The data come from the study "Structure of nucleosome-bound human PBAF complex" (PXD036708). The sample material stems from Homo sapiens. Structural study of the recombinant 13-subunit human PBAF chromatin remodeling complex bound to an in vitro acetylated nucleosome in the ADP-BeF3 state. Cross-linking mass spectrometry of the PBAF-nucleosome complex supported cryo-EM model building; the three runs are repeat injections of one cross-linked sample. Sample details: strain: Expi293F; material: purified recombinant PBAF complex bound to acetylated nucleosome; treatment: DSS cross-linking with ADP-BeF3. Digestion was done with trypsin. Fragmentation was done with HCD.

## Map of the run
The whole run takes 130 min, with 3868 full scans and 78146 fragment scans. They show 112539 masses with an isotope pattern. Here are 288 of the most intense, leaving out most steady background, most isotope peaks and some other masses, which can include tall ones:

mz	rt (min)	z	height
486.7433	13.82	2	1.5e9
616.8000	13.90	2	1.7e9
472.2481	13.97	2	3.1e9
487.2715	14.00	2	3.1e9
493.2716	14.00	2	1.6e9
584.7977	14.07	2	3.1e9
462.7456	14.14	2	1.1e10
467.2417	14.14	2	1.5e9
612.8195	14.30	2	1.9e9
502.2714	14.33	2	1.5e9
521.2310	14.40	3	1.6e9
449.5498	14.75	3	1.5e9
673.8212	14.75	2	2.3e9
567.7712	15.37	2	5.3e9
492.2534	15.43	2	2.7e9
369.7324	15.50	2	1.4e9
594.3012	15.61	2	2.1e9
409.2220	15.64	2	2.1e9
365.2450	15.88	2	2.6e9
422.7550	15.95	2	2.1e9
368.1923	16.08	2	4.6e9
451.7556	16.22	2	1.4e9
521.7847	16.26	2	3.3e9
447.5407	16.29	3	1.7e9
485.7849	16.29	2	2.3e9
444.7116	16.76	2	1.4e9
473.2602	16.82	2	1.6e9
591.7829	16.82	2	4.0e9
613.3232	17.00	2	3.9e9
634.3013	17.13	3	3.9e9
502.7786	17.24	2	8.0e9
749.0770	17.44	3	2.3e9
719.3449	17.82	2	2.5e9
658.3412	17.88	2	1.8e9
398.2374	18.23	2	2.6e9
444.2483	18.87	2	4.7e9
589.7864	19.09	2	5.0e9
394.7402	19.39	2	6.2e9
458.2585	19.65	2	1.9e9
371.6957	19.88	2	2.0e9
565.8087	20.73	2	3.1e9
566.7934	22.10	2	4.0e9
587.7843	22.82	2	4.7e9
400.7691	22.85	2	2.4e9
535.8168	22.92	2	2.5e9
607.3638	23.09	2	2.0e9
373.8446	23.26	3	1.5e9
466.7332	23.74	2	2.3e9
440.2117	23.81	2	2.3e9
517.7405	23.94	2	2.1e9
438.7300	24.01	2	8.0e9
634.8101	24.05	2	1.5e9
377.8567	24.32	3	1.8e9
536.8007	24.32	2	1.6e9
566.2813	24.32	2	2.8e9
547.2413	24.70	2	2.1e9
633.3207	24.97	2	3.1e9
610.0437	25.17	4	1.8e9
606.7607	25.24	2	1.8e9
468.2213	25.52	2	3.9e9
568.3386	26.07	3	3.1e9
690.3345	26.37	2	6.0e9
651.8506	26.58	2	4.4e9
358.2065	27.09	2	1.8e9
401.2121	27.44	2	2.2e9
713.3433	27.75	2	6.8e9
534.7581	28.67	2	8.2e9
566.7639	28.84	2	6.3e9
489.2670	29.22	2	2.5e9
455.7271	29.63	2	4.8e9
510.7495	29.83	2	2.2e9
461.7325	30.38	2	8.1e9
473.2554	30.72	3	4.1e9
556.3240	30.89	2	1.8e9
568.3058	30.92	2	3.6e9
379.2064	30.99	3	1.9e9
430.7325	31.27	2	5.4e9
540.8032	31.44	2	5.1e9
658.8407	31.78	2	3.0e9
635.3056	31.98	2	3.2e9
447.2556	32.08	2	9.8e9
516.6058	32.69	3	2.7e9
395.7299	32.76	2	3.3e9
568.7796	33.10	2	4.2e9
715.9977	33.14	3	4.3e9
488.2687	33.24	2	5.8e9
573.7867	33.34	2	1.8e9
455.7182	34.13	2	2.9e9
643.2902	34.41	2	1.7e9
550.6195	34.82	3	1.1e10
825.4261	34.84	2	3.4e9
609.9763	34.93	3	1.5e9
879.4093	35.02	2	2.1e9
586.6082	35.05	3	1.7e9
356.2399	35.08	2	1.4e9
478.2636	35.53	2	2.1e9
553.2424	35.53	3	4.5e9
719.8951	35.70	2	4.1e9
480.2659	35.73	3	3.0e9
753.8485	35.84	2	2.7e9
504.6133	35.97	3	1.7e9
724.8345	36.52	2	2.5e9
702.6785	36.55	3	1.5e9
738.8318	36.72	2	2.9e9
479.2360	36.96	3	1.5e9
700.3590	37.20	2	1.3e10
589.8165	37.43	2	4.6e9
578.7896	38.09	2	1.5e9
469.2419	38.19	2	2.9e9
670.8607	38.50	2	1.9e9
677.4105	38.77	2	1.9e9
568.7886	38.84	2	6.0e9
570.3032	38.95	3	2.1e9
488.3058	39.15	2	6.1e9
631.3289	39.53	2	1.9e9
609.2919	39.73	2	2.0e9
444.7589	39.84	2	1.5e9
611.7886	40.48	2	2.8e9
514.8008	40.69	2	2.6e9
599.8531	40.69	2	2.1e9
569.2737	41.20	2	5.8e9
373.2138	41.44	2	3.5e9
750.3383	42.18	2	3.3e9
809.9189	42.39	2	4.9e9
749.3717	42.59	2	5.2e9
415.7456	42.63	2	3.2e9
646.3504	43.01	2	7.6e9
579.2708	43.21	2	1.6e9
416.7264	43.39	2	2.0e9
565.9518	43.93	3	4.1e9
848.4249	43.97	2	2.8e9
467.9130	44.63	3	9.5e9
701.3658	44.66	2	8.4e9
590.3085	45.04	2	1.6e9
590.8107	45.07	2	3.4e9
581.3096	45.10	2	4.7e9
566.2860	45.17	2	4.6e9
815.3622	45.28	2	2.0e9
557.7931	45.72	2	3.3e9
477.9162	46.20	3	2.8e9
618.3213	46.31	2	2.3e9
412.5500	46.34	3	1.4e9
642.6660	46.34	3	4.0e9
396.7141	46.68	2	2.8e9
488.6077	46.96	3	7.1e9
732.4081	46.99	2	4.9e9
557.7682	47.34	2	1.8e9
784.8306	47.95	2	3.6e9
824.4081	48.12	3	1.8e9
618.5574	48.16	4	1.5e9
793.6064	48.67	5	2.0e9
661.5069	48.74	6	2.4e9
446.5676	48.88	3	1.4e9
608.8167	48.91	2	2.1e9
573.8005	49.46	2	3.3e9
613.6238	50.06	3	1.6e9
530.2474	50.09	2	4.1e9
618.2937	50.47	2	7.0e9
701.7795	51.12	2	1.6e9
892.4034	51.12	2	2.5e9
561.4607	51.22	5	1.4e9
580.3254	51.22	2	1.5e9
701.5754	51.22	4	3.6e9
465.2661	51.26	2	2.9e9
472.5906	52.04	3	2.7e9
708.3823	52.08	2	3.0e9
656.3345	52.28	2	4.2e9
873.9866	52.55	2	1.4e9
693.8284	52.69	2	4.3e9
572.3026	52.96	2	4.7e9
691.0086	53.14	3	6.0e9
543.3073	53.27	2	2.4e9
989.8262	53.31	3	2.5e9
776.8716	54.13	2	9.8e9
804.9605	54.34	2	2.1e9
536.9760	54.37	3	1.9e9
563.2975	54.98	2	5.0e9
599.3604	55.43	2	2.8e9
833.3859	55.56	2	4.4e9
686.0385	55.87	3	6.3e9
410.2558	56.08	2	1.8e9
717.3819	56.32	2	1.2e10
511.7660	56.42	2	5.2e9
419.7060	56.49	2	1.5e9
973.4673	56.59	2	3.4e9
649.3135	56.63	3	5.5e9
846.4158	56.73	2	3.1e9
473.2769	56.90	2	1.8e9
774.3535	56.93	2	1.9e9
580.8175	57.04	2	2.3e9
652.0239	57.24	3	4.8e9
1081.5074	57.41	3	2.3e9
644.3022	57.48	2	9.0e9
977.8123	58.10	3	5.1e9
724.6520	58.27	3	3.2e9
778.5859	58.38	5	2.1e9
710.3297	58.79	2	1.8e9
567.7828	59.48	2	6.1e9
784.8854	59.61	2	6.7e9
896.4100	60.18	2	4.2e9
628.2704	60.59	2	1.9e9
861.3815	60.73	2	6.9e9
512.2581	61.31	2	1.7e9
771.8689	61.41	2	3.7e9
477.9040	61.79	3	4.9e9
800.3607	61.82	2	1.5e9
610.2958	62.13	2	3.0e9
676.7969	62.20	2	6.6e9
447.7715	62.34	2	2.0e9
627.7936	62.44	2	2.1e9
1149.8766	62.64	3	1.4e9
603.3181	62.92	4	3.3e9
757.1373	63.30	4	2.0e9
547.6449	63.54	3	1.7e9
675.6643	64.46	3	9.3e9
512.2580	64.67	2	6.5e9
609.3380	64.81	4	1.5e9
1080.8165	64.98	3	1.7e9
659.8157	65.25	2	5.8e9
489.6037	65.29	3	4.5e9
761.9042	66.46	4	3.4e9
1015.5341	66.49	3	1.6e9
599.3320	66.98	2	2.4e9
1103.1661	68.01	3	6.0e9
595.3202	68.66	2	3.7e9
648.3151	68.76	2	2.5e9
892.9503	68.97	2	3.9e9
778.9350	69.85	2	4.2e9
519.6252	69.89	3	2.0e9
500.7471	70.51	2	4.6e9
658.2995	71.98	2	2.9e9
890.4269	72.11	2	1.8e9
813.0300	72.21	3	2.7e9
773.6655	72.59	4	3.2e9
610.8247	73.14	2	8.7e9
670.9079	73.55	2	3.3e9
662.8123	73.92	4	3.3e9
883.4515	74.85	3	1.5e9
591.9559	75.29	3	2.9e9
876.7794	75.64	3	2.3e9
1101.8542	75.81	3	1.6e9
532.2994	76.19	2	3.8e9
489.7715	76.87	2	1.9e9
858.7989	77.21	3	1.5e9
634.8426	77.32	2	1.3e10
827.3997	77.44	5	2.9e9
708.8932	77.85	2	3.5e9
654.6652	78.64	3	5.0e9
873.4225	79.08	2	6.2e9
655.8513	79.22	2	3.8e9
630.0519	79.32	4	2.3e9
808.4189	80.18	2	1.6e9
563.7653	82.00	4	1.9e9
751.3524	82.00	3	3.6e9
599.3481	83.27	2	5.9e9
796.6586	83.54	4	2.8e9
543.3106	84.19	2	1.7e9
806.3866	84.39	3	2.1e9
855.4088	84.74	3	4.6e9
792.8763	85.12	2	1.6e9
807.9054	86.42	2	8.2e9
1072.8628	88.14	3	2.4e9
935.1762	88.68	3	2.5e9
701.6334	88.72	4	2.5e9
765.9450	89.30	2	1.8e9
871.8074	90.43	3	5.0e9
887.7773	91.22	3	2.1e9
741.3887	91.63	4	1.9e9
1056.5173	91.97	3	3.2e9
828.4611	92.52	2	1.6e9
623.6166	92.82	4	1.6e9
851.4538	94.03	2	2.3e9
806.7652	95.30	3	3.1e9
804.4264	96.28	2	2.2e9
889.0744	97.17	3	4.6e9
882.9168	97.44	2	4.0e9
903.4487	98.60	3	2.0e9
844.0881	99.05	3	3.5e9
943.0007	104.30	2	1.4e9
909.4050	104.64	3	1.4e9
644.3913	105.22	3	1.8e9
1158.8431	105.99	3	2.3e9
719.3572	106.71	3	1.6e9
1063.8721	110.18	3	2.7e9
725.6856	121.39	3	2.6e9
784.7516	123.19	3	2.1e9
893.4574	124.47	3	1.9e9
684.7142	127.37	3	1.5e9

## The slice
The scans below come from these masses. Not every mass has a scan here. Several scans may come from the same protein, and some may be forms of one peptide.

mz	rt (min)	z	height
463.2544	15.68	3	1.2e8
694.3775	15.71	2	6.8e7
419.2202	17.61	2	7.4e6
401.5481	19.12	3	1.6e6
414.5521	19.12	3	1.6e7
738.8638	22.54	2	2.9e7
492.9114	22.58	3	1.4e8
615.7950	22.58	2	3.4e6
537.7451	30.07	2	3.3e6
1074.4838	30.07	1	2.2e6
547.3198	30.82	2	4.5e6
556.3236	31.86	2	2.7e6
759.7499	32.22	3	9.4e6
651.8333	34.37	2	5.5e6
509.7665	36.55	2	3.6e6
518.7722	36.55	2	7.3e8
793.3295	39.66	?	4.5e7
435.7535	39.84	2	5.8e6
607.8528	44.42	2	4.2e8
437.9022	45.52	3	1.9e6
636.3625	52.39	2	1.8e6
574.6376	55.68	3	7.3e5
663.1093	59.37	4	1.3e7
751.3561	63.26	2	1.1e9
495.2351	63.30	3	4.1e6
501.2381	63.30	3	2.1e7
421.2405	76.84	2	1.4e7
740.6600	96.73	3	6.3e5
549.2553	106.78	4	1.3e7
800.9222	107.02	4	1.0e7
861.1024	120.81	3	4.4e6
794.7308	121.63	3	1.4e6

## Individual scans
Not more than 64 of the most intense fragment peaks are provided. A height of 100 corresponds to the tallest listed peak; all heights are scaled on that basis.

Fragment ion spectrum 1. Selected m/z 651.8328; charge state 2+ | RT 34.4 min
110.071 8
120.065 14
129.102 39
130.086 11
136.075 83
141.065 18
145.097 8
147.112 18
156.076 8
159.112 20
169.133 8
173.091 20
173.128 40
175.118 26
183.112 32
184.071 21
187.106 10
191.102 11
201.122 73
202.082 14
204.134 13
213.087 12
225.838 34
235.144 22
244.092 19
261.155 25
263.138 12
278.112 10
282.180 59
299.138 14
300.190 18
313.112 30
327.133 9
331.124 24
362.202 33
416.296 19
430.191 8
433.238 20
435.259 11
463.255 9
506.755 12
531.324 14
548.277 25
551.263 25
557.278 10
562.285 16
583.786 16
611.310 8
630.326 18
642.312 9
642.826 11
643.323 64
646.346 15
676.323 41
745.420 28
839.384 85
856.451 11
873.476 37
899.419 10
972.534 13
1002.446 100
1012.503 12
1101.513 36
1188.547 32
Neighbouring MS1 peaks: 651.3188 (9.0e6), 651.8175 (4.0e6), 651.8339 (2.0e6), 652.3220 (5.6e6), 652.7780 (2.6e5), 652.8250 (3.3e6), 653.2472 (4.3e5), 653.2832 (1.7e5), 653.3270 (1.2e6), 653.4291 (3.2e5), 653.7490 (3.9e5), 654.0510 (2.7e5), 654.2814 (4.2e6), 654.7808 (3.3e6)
Candidate: (+43.01)-GTEVQVDDIKR [75%]; alternatively anything else [25%]
Peak assignments:
y1 175.118
b2-H2O 184.071
b2 202.082
b3-H2O 313.112
b3 331.124
y3 416.296
b4 430.191
y4 531.324
precursor-H2O^2 642.826
precursor-NH3^2 643.323
y5 646.346
y6 745.420
y7-NH3 856.451
y7 873.476
y8 972.534

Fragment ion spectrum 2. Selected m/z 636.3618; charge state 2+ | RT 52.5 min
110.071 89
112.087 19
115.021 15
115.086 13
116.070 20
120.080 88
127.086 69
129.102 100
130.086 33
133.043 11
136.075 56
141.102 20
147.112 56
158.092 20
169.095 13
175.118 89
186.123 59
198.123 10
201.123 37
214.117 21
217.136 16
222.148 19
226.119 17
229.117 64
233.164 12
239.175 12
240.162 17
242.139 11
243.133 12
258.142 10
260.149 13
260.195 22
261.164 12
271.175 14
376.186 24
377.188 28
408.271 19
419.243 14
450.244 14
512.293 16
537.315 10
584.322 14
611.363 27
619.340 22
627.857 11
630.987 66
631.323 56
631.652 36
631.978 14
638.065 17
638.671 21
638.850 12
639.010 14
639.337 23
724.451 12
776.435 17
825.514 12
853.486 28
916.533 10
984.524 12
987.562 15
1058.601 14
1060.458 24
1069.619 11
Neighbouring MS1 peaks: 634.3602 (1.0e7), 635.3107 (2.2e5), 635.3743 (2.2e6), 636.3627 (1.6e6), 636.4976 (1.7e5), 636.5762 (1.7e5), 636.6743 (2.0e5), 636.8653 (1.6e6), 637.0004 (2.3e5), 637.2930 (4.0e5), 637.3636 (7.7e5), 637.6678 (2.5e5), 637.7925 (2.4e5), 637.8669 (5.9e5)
Candidate: (+57.02)-RAAGVVLEMIR [80%]; alternatively anything else [20%]
Peak assignments:
immonium R-NH3 112.087
y1-NH3 158.092
y1 175.118
y2-NH3 271.175
y3 419.243
b5 512.293
b6 611.363
precursor-NH3^2 627.857
b7 724.451
b8 853.486
y8 916.533
b9 984.524
y9 987.562
y10 1058.601

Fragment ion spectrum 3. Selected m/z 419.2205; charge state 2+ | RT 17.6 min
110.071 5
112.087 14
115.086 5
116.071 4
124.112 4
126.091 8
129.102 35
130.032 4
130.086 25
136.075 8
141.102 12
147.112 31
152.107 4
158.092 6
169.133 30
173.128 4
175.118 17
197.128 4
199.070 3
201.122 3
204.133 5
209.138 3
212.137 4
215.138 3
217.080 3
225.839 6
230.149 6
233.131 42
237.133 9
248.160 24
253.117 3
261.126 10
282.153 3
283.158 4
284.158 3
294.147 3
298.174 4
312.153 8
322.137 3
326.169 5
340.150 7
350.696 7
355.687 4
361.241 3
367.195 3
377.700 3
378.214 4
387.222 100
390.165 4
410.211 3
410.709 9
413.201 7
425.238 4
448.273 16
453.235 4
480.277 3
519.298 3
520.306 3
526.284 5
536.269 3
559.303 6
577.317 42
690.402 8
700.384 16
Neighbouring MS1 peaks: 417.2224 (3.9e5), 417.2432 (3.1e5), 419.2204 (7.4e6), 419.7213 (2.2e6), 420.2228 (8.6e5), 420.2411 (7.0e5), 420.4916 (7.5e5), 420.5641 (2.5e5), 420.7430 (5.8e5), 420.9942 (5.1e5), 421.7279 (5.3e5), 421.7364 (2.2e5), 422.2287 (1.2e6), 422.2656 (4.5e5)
Candidate: M(+15.99)IESLTK [99%]
Peak assignments:
y1-H2O 129.102
y1-NH3 130.086
y1 147.112
b2-CH4SO 197.128
y2-H2O 230.149
a2 233.131
y2 248.160
b2 261.126
b3-CH4SO 326.169
y3 361.241
precursor-CH4SO^2 387.222
b3 390.165
precursor-H2O^2 410.211
precursor-NH3^2 410.709
b4-CH4SO 413.201
y4 448.273
b5-CH4SO 526.284
y5-H2O 559.303
y5 577.317
y6 690.402

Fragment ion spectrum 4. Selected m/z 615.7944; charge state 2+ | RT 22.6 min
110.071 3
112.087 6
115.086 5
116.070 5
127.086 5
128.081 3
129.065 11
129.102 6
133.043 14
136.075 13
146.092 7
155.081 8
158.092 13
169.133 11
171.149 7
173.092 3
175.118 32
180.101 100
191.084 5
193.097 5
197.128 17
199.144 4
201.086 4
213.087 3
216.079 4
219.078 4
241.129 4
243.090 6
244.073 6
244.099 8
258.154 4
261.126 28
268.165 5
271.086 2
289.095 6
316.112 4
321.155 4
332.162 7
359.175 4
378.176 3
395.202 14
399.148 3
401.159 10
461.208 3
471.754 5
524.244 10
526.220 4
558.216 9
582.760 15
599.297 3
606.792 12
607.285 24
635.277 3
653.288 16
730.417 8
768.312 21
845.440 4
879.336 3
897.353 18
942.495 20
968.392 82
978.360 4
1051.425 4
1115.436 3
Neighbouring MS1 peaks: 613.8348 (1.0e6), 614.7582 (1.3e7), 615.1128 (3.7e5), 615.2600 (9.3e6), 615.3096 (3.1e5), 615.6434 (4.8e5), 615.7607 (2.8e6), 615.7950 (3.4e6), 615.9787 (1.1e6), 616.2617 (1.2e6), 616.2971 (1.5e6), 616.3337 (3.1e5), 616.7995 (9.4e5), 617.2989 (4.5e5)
Candidate: QC(+57.02)PDGELQKR [65%]; alternatively anything else [35%]
Peak assignments:
immonium R-NH3 112.087
immonium C(cam) 133.043
y1-NH3 158.092
y1 175.118
b2-H2O 271.086
b2 289.095
y8^2 471.754
precursor-H2O^2 606.792
precursor-NH3^2 607.285
y6 730.417
y7 845.440
y8 942.495

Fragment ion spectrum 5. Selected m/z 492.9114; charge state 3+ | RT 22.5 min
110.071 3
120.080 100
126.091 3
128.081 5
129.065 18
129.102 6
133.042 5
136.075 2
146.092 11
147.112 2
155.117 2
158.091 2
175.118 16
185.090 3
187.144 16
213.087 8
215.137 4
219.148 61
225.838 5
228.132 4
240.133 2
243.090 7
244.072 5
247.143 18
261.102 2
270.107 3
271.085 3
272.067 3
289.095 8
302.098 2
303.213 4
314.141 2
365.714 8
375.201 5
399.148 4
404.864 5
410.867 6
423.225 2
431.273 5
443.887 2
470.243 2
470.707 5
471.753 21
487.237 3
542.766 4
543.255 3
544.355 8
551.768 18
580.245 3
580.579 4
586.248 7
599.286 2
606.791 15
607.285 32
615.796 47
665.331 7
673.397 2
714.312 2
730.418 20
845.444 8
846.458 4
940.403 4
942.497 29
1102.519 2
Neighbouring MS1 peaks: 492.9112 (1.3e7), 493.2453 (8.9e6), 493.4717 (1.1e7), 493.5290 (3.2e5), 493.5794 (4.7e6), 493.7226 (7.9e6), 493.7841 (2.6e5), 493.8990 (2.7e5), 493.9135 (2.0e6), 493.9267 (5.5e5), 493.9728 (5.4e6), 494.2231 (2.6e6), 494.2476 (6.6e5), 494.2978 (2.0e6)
Candidate: FVQC(+57.02)PDGELQKR [99%]
Peak assignments:
immonium F 120.080
immonium C(cam) 133.042
y1-NH3 158.091
y1 175.118
int(PD-CO) 185.090
int(PD) 213.087
a2 219.148
int(VQ) 228.132
b2 247.143
int(QC(+57.02)-CO) 261.102
int(PDG) 270.107
int(QC(+57.02)) 289.095
int(DGE) 302.098
y2 303.213
y6^2 365.714
b3 375.201
int(PDGE) 399.148
y10^3 410.867
y7^2 423.225
y3 431.273
y11^3 443.887
y8^2 471.753
precursor-NH3^3 487.237
y9-H2O^2 542.766
y9-NH3^2 543.255
y4 544.355
y9^2 551.768
y10-H2O^2 606.791
y10-NH3^2 607.285
y10^2 615.796
y11^2 665.331
y5 673.397
y6 730.418
y7 845.444
y8 942.497
y9 1102.519

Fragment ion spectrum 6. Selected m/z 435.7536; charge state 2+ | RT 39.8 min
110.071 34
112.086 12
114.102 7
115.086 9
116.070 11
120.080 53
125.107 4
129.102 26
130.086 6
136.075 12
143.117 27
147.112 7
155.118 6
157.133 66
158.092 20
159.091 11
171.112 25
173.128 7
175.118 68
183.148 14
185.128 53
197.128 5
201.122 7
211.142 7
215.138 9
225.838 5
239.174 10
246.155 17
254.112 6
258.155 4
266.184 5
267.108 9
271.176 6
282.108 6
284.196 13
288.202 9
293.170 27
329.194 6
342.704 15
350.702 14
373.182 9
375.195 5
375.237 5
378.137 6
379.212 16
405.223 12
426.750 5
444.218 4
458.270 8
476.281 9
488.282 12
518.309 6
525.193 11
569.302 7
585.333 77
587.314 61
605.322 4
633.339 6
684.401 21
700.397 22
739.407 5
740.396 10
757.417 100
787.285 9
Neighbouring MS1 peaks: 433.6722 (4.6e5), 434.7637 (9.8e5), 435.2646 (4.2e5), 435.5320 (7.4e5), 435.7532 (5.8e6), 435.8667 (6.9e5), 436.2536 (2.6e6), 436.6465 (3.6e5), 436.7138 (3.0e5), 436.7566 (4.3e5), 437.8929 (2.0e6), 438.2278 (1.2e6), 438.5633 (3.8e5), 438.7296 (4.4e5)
Candidate: IGLE(-18.01)TSLR [50%]; alternatively IGLET(-18.01)SLR [35%]; alternatively IGLETS(-18.01)LR [5%]
The site of the modification is ambiguous.
Peak assignments (top candidate):
immonium R-NH3 112.086
a2 143.117
y1-NH3 158.092
b2 171.112
y1 175.118
b3-H2O 266.184
y2-NH3 271.176
b3 284.196
y2 288.202
y6^2 350.702
y3 375.237
y7^2 379.212
precursor-H2O^2 426.750
y4-H2O 458.270
y4 476.281
y5-H2O 569.302
y5 587.314
y6 700.397
y7-H2O 739.407
y7-NH3 740.396
y7 757.417

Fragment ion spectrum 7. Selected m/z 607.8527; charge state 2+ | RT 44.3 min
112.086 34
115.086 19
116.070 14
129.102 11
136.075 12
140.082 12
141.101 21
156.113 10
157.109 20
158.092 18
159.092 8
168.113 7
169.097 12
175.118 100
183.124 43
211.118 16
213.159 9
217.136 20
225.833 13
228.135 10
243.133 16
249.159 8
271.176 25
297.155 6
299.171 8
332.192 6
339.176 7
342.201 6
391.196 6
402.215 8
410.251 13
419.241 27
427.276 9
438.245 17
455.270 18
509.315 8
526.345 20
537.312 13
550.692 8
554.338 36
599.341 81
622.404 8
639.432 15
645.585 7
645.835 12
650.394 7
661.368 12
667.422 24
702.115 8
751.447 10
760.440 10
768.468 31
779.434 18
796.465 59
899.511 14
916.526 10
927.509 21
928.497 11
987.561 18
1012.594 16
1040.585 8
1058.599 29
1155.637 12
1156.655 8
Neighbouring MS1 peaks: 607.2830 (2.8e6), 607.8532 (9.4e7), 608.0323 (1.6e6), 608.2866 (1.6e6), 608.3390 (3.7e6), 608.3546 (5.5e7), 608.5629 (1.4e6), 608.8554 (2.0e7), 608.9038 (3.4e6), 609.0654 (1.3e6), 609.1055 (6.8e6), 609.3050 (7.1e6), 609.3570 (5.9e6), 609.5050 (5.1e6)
Candidate: RAAGVVLEMIR [99%]
Peak assignments:
immonium R-NH3 112.086
y1-H2O 157.109
y1-NH3 158.092
y1 175.118
b2-NH3 211.118
int(VL) 213.159
int(AGV) 228.135
int(LE) 243.133
y2-NH3 271.176
int(AAGV) 299.171
b4-NH3 339.176
int(VLE) 342.201
y3-NH3 402.215
y3 419.241
a5 427.276
b5-NH3 438.245
b5 455.270
a6 526.345
b6-NH3 537.312
b6 554.338
precursor-NH3^2 599.341
a7 639.432
b7-NH3 650.394
y5 661.368
b7 667.422
y6 760.440
a8 768.468
b8-NH3 779.434
b8 796.465
a9 899.511
y8 916.526
b9 927.509
y9 987.561
a10 1012.594
b10 1040.585
y10 1058.599

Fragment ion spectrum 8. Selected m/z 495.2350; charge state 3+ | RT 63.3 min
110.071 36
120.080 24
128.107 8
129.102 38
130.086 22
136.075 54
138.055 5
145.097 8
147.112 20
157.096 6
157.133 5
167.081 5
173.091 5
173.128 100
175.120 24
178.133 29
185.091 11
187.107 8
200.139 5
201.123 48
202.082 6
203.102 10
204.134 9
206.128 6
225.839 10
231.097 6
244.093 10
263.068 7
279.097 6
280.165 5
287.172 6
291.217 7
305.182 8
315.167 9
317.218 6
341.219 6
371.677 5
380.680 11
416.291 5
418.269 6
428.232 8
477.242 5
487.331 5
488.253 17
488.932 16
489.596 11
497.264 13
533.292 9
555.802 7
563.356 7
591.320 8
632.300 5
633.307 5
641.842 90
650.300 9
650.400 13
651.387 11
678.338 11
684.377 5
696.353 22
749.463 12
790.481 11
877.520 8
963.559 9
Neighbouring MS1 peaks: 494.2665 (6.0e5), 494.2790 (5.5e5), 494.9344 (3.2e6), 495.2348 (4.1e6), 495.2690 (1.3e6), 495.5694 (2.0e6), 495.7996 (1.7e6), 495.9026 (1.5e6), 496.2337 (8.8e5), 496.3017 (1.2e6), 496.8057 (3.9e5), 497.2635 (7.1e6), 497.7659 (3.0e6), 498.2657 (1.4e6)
Candidate: TT(-18.01)EMETIYDLGTK [20%]; alternatively T(-18.01)TEMETIYDLGTK [20%]; alternatively TTEMET(-18.01)IYDLGTK [20%]; alternatively TTE(-18.01)METIYDLGTK [10%]; alternatively anything else [30%]
The site of the modification is ambiguous.
Peak assignments (top candidate):
y1-H2O 129.102
y1-NH3 130.086
immonium Y 136.075
y1 147.112
a2 157.096
b2-H2O 167.081
b2 185.091
y4-NH3^2 201.123
y3-H2O 287.172
y3 305.182
y4 418.269
y5 533.292
y11^2 650.300
y6-H2O 678.338
y6 696.353

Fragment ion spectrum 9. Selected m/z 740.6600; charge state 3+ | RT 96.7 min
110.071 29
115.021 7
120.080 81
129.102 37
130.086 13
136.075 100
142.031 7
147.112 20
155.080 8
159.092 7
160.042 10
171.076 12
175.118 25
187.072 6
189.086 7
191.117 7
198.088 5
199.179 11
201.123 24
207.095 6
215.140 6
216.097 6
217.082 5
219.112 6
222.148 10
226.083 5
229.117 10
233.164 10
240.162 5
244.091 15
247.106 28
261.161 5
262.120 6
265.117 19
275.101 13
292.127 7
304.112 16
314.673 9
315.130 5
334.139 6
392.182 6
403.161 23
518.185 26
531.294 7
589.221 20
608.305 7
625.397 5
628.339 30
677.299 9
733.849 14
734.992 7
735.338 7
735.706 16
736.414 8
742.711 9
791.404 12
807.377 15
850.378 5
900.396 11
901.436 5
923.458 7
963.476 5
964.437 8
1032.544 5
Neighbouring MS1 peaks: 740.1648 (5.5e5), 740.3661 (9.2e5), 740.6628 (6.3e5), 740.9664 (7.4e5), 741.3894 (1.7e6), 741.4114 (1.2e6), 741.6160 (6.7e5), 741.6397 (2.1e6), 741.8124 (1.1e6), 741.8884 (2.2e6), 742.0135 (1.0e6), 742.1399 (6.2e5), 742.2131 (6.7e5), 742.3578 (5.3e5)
Candidate: not identified

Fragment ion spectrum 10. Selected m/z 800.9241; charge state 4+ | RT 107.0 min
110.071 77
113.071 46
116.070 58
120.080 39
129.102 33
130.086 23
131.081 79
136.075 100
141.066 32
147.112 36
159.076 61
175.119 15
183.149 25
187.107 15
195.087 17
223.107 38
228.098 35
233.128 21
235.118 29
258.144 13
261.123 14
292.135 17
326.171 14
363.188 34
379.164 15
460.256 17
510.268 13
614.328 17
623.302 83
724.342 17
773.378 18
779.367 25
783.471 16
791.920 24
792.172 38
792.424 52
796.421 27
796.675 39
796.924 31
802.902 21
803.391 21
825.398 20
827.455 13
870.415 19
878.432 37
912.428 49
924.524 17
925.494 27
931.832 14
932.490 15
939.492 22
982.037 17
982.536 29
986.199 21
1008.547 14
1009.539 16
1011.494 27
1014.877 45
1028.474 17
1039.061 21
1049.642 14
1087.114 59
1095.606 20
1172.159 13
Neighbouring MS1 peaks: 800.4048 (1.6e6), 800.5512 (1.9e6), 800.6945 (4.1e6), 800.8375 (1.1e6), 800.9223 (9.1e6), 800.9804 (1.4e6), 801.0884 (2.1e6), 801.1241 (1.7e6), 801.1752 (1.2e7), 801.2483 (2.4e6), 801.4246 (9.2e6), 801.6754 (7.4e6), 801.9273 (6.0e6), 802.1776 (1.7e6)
Candidate: GTSYQSPHGIPIDLLDRLLIVSTTPYSEK [99%]
Peak assignments:
immonium H 110.071
y1-H2O 129.102
y1-NH3 130.086
a2 131.081
immonium Y 136.075
b2-H2O 141.066
y1 147.112
b2 159.076
int(VS) 187.107
int(HG) 195.087
b3-H2O 228.098
int(PY-CO) 233.128
int(PH) 235.118
y2-H2O 258.144
int(PY) 261.123
int(PID) 326.171
y3 363.188
y5 623.302
y6 724.342
precursor-H2O^4 796.421
precursor-NH3^4 796.675
precursor-NH3^4 iso1 796.924
y7 825.398
y22^3 827.455
y8 912.428
y16^2 924.524
y17^2 982.037
y17^2 iso1 982.536
y9 1011.494
y27^3 1014.877
b10 1028.474
b19^2 1039.061
y19^2 1087.114
b20^2 1095.606
y21^2 1172.159

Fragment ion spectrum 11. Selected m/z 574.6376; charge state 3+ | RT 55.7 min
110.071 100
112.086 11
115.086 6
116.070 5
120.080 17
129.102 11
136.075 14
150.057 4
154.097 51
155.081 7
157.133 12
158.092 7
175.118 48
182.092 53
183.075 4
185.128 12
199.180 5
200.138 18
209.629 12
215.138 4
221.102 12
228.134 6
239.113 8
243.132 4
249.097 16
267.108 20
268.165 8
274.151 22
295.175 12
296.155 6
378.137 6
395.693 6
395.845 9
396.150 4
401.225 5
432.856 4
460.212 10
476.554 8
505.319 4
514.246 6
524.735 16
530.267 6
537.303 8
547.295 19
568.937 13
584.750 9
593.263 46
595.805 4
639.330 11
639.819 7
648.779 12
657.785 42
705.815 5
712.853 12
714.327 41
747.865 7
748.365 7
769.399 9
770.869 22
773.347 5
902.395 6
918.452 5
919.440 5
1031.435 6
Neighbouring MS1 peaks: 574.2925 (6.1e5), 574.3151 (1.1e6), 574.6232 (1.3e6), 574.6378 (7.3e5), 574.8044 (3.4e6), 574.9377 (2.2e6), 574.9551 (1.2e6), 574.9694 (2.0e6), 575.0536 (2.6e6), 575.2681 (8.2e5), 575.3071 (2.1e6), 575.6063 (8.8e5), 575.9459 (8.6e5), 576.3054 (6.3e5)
Candidate: LALFSGDTGEIKSEVR [70%]; alternatively anything else [30%]
Peak assignments:
immonium R-NH3 112.086
immonium F 120.080
a2 157.133
y1-NH3 158.092
y1 175.118
b2 185.128
y11^2 595.805
y12^2 639.330
y13^2 712.853
y14^2 769.399

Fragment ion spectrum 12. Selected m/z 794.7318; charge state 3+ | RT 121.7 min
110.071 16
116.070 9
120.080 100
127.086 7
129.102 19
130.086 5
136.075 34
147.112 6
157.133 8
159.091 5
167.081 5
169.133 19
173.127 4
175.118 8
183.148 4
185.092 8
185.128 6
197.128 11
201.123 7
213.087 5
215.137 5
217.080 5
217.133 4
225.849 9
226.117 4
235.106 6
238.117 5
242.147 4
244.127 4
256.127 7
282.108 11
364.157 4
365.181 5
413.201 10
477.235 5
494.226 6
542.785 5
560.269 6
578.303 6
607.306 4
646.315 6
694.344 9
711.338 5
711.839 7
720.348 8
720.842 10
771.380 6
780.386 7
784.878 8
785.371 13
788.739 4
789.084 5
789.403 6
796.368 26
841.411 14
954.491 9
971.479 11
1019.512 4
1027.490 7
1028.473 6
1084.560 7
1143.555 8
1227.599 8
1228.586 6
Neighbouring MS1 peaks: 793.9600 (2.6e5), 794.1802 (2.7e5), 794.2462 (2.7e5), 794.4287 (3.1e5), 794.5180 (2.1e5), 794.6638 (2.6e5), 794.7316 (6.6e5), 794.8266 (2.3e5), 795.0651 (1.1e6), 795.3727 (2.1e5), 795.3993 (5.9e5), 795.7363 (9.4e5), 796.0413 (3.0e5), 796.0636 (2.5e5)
Candidate: ALGPDTPFTAIAGSEIFSLEMSK [99%]
Peak assignments:
immonium F 120.080
y1-H2O 129.102
y1-NH3 130.086
y1 147.112
a2 157.133
b2 185.128
b3 242.147
y3 365.181
int(SEIF) 477.235
y4 494.226
y5 607.306
y6 694.344
precursor-H2O^3 788.739
y7 841.411
y8 954.491
b10 971.479
b11 1084.560
y11 1227.599

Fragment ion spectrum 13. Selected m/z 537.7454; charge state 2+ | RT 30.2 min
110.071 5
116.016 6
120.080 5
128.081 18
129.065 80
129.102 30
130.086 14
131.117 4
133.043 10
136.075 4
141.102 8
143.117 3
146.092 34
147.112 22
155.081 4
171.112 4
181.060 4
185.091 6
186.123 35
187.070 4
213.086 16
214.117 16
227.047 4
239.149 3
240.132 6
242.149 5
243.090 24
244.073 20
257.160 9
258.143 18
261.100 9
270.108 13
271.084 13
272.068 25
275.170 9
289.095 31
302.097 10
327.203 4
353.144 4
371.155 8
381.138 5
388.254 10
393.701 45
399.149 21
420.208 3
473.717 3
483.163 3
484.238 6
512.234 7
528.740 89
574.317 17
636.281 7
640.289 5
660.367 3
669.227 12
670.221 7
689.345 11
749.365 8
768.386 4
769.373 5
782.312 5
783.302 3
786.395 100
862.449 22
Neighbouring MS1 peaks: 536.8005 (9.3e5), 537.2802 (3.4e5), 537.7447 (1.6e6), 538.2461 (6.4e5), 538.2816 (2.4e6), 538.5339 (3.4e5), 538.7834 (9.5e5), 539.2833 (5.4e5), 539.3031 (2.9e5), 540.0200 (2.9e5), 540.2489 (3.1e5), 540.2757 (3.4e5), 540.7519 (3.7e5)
Candidate: QC(+57.02)PDGELQK [99%]
Peak assignments:
y1-H2O 129.102
y1-NH3 130.086
immonium C(cam) 133.043
y1 147.112
int(PD-CO) 185.091
int(GE) 187.070
int(PD) 213.086
int(LQ) 242.149
y2-H2O 257.160
y2-NH3 258.143
a2 261.100
int(PDG) 270.108
b2-H2O 271.084
b2-NH3 272.068
y2 275.170
b2 289.095
int(DGE) 302.097
y3 388.254
y7^2 393.701
int(PDGE) 399.149
y8^2 473.717
b4-H2O 483.163
int(PDGEL) 512.234
precursor-H2O^2 528.740
y5 574.317
int(PDGELQ) 640.289
b6-H2O 669.227
y6 689.345
y7-H2O 768.386
y7-NH3 769.373
b7-H2O 782.312
b7-NH3 783.302
y7 786.395

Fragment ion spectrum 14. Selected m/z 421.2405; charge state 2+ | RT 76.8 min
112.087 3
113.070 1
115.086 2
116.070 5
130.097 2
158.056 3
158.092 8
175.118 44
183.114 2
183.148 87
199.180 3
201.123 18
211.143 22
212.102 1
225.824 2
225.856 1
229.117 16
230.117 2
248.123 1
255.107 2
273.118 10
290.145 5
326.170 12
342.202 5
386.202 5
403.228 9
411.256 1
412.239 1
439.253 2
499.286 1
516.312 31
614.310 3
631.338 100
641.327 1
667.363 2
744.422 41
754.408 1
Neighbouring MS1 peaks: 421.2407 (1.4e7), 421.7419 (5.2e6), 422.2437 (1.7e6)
Candidate: PIDLLDR [50%]; alternatively PLDLLDR [50%]
Mass alone cannot separate the I and L versions.
Peak assignments (top candidate):
immonium R-NH3 112.087
y1-NH3 158.092
y1 175.118
a2 183.148
int(ID-CO) 201.123
b2 211.143
int(ID) 229.117
y2-NH3 273.118
y2 290.145
b3 326.170
int(IDL) 342.202
y3-NH3 386.202
y3 403.228
a4 411.256
precursor-H2O^2 412.239
b4 439.253
y4-NH3 499.286
y4 516.312
y5-NH3 614.310
y5 631.338
b6 667.363
y6 744.422

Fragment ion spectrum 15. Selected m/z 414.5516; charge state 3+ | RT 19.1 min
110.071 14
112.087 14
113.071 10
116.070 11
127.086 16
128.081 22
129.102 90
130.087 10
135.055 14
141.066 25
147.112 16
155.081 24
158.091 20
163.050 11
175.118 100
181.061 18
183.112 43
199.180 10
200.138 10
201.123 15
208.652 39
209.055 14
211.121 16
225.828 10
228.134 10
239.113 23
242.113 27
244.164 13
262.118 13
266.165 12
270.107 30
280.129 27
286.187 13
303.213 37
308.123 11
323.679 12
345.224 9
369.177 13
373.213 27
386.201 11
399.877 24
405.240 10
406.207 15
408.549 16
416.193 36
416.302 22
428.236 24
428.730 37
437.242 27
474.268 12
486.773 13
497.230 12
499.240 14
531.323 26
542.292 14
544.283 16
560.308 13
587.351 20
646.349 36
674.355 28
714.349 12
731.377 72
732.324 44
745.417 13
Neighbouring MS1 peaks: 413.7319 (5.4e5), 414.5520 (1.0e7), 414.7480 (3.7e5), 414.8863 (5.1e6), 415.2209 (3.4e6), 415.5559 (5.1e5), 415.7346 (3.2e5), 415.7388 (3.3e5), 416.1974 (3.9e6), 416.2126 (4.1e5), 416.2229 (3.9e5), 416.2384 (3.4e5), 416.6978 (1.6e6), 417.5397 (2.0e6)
Candidate: GTE(-18.01)VQVDDIKR [60%]; alternatively GT(-18.01)EVQVDDIKR [30%]
The site of the modification is ambiguous.
Peak assignments (top candidate):
immonium R-NH3 112.087
b2-H2O 141.066
y1-NH3 158.091
y1 175.118
y3-NH3^2 200.138
y3^2 208.652
int(VQ) 228.134
a3 242.113
y4^2 266.165
b3 270.107
y2-NH3 286.187
y2 303.213
y5^2 323.679
b4 369.177
y6^2 373.213
precursor-H2O^3 408.549
y7-H2O^2 428.236
y7-NH3^2 428.730
y7^2 437.242
y8^2 486.773
b5 497.230
y4 531.323
y9^2 542.292
y5 646.349
y6 745.417

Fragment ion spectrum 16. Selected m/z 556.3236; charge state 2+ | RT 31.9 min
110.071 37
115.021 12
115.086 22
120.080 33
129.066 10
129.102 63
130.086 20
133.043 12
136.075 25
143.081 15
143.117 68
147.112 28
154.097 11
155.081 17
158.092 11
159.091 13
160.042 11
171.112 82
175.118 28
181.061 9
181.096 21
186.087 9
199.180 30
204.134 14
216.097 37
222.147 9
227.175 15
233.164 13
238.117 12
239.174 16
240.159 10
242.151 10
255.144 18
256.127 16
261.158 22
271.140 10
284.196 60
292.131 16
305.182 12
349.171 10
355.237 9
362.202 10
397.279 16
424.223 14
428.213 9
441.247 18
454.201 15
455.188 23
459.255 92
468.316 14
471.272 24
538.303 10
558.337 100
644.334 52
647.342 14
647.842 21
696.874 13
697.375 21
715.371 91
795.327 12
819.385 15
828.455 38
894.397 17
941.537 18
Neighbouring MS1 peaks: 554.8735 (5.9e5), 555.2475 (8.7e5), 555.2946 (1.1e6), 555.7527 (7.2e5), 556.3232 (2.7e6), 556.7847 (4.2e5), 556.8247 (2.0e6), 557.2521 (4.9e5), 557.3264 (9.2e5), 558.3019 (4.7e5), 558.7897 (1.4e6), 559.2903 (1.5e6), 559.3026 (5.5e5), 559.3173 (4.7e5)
Candidate: AVLIAGQPGTGK [99%]
Peak assignments:
int(AG) 129.066
y1-H2O 129.102
y1-NH3 130.086
a2 143.117
y1 147.112
int(PG) 155.081
int(GQ-CO) 158.092
b2 171.112
int(GQ) 186.087
int(LI-CO) 199.180
y2 204.134
int(GTG) 216.097
int(LI) 227.175
int(PGT-H2O) 238.117
int(IAG) 242.151
int(PGT) 256.127
b3 284.196
y3 305.182
y4 362.202
b4 397.279
y5-H2O 441.247
y5 459.255
b5 468.316
y10^2 471.272
y7 644.334
y8 715.371
y9 828.455
y10 941.537

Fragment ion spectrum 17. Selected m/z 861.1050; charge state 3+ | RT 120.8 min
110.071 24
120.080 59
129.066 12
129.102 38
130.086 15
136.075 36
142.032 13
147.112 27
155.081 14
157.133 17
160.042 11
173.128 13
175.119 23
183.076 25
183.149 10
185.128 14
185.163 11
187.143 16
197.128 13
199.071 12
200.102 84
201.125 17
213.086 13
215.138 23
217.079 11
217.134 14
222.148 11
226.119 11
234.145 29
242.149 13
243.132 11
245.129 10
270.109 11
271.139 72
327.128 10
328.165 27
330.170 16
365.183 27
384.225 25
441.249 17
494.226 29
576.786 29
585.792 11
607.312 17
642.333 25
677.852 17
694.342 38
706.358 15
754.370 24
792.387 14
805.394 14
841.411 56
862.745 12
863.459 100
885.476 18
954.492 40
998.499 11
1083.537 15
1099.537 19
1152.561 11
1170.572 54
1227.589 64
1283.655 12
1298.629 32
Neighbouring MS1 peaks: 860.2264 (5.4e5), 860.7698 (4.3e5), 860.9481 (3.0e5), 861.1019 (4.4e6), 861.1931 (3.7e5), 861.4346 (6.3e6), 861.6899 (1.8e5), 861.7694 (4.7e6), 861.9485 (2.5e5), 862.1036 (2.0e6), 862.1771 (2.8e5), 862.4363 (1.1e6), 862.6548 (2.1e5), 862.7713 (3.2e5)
Against scan 12, the neutral mass is about 199.12 Da heavier. The peaks in common include that scan's y1, y3, y4, y5, y6, y7, y8 and y11. Shifted by that mass: that scan's b11 to 1283.655 (b13 here).
Candidate: AQALGPDTPFTAIAGSEIFSLEMSK [90%]
Peak assignments:
immonium F 120.080
int(AG) 129.066
y1-H2O 129.102
y1-NH3 130.086
y1 147.112
int(GP) 155.081
int(AL-CO) 157.133
int(SL-CO) 173.128
b2-NH3 183.076
int(AL) 185.128
b2 200.102
int(SL) 201.125
int(PD) 213.086
int(EI-CO) 215.138
int(PF-CO) 217.134
y2 234.145
int(ALG) 242.149
int(EI) 243.132
int(PF) 245.129
int(GPD) 270.109
b3 271.139
y3 365.183
b4 384.225
b5 441.249
y4 494.226
y10-H2O^2 576.786
y10^2 585.792
y5 607.312
y6 694.342
y13^2 706.358
b8 754.370
y7 841.411
y8 954.492
b10 998.499
y9 1083.537
b11 1099.537
b12-H2O 1152.561
b12 1170.572
y11 1227.589
b13 1283.655
y12 1298.629

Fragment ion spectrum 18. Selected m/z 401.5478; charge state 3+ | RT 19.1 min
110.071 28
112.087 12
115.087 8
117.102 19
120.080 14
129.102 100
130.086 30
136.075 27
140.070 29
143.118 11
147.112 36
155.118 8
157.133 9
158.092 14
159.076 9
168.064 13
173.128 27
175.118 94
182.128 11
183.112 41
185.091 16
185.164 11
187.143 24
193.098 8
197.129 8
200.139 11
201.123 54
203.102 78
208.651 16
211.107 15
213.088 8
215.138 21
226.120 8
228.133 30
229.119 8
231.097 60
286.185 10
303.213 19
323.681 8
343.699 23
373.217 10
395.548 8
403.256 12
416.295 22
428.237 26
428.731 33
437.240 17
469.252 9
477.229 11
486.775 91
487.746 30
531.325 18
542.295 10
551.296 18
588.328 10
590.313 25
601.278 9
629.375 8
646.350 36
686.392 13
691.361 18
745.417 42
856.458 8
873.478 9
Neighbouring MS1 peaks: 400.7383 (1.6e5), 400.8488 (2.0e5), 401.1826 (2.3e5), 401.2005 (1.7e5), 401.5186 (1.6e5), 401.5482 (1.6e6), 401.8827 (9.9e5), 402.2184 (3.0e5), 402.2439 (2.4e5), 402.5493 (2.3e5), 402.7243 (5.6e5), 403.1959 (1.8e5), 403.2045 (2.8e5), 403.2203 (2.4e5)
Candidate: TEVQVDDIKR [99%]
Peak assignments:
immonium R-NH3 112.087
y1-NH3 158.092
y1 175.118
y3-NH3^2 200.139
int(EV-CO) 201.123
a2 203.102
y3^2 208.651
int(EV-H2O) 211.107
b2-H2O 213.088
int(VQ) 228.133
int(EV) 229.119
b2 231.097
y2-NH3 286.185
y2 303.213
y5^2 323.681
y6^2 373.217
precursor-H2O^3 395.548
y3 416.295
y7-H2O^2 428.237
y7-NH3^2 428.731
y7^2 437.240
y8^2 486.775
y4 531.325
y9-H2O^2 542.295
y9^2 551.296
y5 646.350
y6 745.417
y7-NH3 856.458
y7 873.478

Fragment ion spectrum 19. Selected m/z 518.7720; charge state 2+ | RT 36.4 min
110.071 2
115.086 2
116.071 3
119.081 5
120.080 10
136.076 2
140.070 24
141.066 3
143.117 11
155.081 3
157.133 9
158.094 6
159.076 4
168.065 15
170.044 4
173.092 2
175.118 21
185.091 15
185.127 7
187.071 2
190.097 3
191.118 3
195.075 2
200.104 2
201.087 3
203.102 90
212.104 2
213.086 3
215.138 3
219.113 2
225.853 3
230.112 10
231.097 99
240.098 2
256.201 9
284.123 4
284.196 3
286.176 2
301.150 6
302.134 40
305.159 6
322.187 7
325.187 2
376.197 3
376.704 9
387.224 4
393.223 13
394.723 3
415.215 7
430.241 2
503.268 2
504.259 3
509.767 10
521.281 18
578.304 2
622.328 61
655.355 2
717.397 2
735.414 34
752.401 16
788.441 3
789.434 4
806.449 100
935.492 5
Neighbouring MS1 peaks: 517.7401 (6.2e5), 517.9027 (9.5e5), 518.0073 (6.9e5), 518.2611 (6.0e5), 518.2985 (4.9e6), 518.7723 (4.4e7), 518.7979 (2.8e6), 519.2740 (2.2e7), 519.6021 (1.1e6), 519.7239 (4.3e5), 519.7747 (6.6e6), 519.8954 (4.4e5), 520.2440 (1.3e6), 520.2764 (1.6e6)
Candidate: TEALTQAFR [99%]
Peak assignments:
immonium F 120.080
int(AL-CO) 157.133
y1-NH3 158.094
int(EA-CO) 173.092
y1 175.118
int(AL) 185.127
int(AF-CO) 191.118
int(QA) 200.104
int(EA) 201.087
a2 203.102
int(TQ-H2O) 212.104
b2-H2O 213.086
int(LT) 215.138
int(AF) 219.113
int(TQ) 230.112
b2 231.097
b3-H2O 284.123
int(ALT) 286.176
int(TQA) 301.150
b3 302.134
y2-NH3 305.159
y2 322.187
y3-NH3 376.197
a4 387.224
y3 393.223
y7-H2O^2 394.723
b4 415.215
y4-H2O 503.268
y4-NH3 504.259
precursor-H2O^2 509.767
y4 521.281
y5 622.328
y6-H2O 717.397
y6 735.414
y7-H2O 788.441
y7 806.449
y8 935.492

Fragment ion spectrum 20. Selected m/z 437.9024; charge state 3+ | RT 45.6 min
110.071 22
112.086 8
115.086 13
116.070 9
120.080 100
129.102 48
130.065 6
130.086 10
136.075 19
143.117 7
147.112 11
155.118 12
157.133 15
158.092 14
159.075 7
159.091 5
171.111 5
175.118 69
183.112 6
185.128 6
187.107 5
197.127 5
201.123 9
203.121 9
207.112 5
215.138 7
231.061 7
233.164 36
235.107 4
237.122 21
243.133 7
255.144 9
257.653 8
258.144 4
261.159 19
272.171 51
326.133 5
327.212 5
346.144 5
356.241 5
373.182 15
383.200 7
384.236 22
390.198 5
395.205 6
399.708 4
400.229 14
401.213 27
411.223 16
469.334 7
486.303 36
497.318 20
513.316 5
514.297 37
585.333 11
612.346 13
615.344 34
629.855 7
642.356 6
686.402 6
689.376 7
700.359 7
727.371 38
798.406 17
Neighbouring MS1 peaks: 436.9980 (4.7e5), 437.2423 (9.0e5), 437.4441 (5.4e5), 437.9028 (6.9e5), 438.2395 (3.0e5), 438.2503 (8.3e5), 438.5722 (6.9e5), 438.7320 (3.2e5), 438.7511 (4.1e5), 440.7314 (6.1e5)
Candidate: RGLGLDDALEPR [99%]
Peak assignments:
immonium R-NH3 112.086
y1-NH3 158.092
y1 175.118
y2-NH3 255.144
y4^2 257.653
y2 272.171
b3 327.212
a4 356.241
y3-H2O 383.200
b4 384.236
b8^2 399.708
y3 401.213
int(ALEP) 411.223
b5 497.318
y4 514.297
y5 585.333
b6 612.346
y6 700.359
b7 727.371
b8 798.406

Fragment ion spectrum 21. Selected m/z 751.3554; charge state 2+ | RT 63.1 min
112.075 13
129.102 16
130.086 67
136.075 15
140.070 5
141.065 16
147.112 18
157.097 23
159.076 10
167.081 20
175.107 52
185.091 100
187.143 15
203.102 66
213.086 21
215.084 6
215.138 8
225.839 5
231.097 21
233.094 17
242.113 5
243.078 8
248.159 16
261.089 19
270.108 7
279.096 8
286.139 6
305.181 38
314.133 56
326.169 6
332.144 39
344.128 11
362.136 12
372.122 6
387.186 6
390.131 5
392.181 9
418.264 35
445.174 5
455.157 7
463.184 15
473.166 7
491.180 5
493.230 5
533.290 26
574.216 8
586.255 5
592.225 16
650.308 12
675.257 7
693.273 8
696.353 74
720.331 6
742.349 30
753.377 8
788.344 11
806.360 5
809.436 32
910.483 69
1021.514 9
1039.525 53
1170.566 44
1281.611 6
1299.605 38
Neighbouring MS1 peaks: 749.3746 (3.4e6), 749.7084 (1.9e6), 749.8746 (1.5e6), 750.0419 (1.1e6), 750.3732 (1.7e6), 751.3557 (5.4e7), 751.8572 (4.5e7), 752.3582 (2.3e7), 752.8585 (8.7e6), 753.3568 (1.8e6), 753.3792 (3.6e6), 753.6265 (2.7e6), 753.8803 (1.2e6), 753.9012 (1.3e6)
Candidate: TTEMETIYDLGTK [99%]
Peak assignments:
y1-H2O 129.102
y1-NH3 130.086
immonium Y 136.075
int(GT-H2O) 141.065
y1 147.112
int(GT) 159.076
a2 175.107
b2-H2O 185.091
int(TI-CO) 187.143
b2 203.102
int(TE-H2O) 213.086
int(TI) 215.138
int(TE) 231.097
int(EM-CO) 233.094
int(EM-H2O) 243.078
y2 248.159
int(EM) 261.089
int(YD) 279.096
int(DLG) 286.139
y3 305.181
b3-H2O 314.133
b3 332.144
int(TEM-H2O) 344.128
int(TEM) 362.136
int(EME-H2O) 372.122
int(DLGT) 387.186
int(EME) 390.131
int(IYD) 392.181
y4 418.264
b4-H2O 445.174
b4 463.184
int(TEME) 491.180
int(TIYD) 493.230
y5 533.290
b5-H2O 574.216
b5 592.225
y11^2 650.308
b6-H2O 675.257
b6 693.273
y6 696.353
precursor-H2O^2 742.349
b7-H2O 788.344
b7 806.360
y7 809.436
y8 910.483
y9-H2O 1021.514
y9 1039.525
y10 1170.566
y11 1299.605

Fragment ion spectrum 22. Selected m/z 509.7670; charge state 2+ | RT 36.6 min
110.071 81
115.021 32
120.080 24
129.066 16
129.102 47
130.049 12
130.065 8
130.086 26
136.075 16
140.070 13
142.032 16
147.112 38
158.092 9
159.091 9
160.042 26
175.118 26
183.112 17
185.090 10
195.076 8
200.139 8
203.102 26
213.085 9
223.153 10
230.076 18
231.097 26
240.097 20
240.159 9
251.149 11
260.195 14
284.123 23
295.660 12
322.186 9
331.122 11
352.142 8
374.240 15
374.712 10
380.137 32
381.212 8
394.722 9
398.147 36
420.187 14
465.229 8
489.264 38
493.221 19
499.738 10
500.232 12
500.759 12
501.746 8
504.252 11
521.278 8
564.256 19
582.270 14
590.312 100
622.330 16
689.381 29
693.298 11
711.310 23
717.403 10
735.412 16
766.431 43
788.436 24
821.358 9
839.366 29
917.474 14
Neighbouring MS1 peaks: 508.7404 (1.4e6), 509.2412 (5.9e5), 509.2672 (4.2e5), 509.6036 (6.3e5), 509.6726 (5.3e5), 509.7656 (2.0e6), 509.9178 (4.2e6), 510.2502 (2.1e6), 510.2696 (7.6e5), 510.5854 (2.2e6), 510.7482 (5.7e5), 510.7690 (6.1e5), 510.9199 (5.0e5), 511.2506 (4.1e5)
Candidate: unassigned

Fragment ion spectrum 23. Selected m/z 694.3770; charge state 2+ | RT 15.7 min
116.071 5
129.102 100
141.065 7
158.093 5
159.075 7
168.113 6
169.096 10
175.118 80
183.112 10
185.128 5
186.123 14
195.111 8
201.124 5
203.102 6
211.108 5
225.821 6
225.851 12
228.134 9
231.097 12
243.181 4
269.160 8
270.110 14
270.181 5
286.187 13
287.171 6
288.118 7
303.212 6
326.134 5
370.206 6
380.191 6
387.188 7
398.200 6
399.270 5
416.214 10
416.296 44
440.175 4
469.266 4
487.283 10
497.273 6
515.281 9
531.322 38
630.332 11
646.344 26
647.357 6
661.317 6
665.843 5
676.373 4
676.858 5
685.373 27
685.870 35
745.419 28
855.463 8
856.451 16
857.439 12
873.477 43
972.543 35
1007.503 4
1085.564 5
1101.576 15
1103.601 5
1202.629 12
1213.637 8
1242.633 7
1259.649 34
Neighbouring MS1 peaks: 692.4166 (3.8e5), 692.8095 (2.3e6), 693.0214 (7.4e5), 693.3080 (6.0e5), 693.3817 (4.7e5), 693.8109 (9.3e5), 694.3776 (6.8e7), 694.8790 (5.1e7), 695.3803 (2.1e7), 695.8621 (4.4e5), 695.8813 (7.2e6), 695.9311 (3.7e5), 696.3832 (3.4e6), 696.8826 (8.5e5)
Relative to scan 18, this peptide measures about 185.12 Da heavier. Recurring here: scan 18's y1, y2, y3, y4, y5, y6 and y7. Moved by the same mass: scan 18's b2 to 416.214 (b4 here).
Candidate: KGTEVQVDDIKR [99%]
Peak assignments:
int(GT-H2O) 141.065
y1-NH3 158.093
int(GT) 159.075
b2-H2O 168.113
b2-NH3 169.096
y1 175.118
b2 186.123
int(TE-CO) 203.102
int(VQ) 228.134
int(TE) 231.097
b3-H2O 269.160
int(GTE-H2O) 270.110
y2-NH3 286.187
b3 287.171
int(GTE) 288.118
y2 303.212
int(GTEV) 387.188
b4-H2O 398.200
y3-NH3 399.270
b4 416.214
y3 416.296
a5 487.283
b5-H2O 497.273
b5 515.281
y4 531.322
y11^2 630.332
y5 646.344
precursor-H2O^2 685.373
precursor-NH3^2 685.870
y6 745.419
y7-H2O 855.463
y7-NH3 856.451
b8 857.439
y7 873.477
y8 972.543
y9 1101.576
y10 1202.629
b11 1213.637
y11-NH3 1242.633
y11 1259.649

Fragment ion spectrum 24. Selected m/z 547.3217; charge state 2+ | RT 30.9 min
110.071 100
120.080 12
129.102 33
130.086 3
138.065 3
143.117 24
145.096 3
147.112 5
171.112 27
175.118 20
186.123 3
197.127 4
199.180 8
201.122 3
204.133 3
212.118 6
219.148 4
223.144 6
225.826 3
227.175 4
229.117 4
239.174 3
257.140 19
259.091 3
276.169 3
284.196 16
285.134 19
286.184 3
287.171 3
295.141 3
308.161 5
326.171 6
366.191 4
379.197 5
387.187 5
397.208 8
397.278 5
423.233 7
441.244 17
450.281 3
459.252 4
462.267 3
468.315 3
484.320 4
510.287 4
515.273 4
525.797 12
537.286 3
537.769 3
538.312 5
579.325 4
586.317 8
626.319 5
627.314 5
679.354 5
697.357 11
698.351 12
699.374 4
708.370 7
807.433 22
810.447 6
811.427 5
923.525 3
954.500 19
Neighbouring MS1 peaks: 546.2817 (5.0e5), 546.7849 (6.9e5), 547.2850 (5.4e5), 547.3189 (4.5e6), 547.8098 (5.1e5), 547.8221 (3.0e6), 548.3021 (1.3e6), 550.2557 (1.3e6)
Compared with scan 16, the neutral mass is about 18.00 Da lighter. Recurring here: scan 16's b2, b3, b4, b5, y1 and y2. Moved by the same mass: scan 16's y3 to 287.171, y5 to 441.244, y7 to 626.319, y8 to 697.357, y9 to 810.447.
Candidate: AVLIAGQPGT(-18.01)GK [90%]
Peak assignments:
y1-H2O 129.102
y1-NH3 130.086
a2 143.117
y1 147.112
b2 171.112
y2-H2O 186.123
y2 204.133
b3 284.196
y3 287.171
int(PGT(-18.01)G) 295.141
y9-NH3^2 397.208
b4 397.278
y5-H2O 423.233
y5 441.244
y10^2 462.267
b5 468.315
precursor-H2O^2 538.312
y7 626.319
y8-H2O 679.354
y8 697.357
y9 810.447
y10 923.525

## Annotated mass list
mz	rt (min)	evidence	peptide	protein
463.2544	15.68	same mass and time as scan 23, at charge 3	KGTEVQVDDIKR	RUVBL2
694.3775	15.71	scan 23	KGTEVQVDDIKR	RUVBL2
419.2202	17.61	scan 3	M(+15.99)IESLTK	RUVBL2
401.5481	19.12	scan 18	TEVQVDDIKR	RUVBL2
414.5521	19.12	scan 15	GTE(-18.01)VQVDDIKR (site uncertain)	RUVBL2
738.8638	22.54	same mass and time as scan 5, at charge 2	FVQC(+57.02)PDGELQKR	RUVBL2
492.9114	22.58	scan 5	FVQC(+57.02)PDGELQKR	RUVBL2
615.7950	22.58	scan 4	QC(+57.02)PDGELQKR (uncertain)	RUVBL2, if the peptide is right
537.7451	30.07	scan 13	QC(+57.02)PDGELQK	RUVBL2
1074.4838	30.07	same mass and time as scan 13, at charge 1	QC(+57.02)PDGELQK	RUVBL2
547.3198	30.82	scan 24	AVLIAGQPGT(-18.01)GK	RUVBL2
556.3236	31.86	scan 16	AVLIAGQPGTGK	RUVBL2
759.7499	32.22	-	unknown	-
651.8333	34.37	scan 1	(+43.01)-GTEVQVDDIKR (uncertain)	RUVBL2, if the peptide is right
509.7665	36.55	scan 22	unknown	-
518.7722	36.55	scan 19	TEALTQAFR	RUVBL2
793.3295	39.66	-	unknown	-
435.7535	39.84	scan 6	IGLE(-18.01)TSLR (site uncertain)	RUVBL2
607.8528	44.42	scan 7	RAAGVVLEMIR	RUVBL2
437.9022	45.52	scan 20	RGLGLDDALEPR	RUVBL2
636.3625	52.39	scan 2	(+57.02)-RAAGVVLEMIR (uncertain)	RUVBL2, if the peptide is right
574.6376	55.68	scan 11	LALFSGDTGEIKSEVR (uncertain)	RUVBL2, if the peptide is right
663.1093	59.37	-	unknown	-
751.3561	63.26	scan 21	TTEMETIYDLGTK	RUVBL2
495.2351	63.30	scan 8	TT(-18.01)EMETIYDLGTK (only a guess)	RUVBL2, if the peptide is right
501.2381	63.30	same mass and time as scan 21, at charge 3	TTEMETIYDLGTK	RUVBL2
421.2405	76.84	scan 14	PIDLLDR (I or L uncertain)	RUVBL2 (or a close relative)
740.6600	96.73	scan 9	unknown	-
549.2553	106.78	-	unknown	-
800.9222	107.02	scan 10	GTSYQSPHGIPIDLLDRLLIVSTTPYSEK	RUVBL2
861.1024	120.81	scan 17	AQALGPDTPFTAIAGSEIFSLEMSK	RUVBL2
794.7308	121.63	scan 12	ALGPDTPFTAIAGSEIFSLEMSK	RUVBL2

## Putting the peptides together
- Scans 3, 5, 6, 7, 10, 12, 13, 14, 15, 16, 17, 18, 19, 20, 21, 23 and 24: 16 peptides of RuvB-like 2 (RUVBL2, Q9Y230). These scans cover residues 29-40, 54-64, 72-83, 91-124, 165-184, 224-235, 337-365, 393-400 and 417-428 of its 463 residues. 1 of the peptides could also come from a close relative. Scans 1, 2, 4, 8 and 11 may belong here too.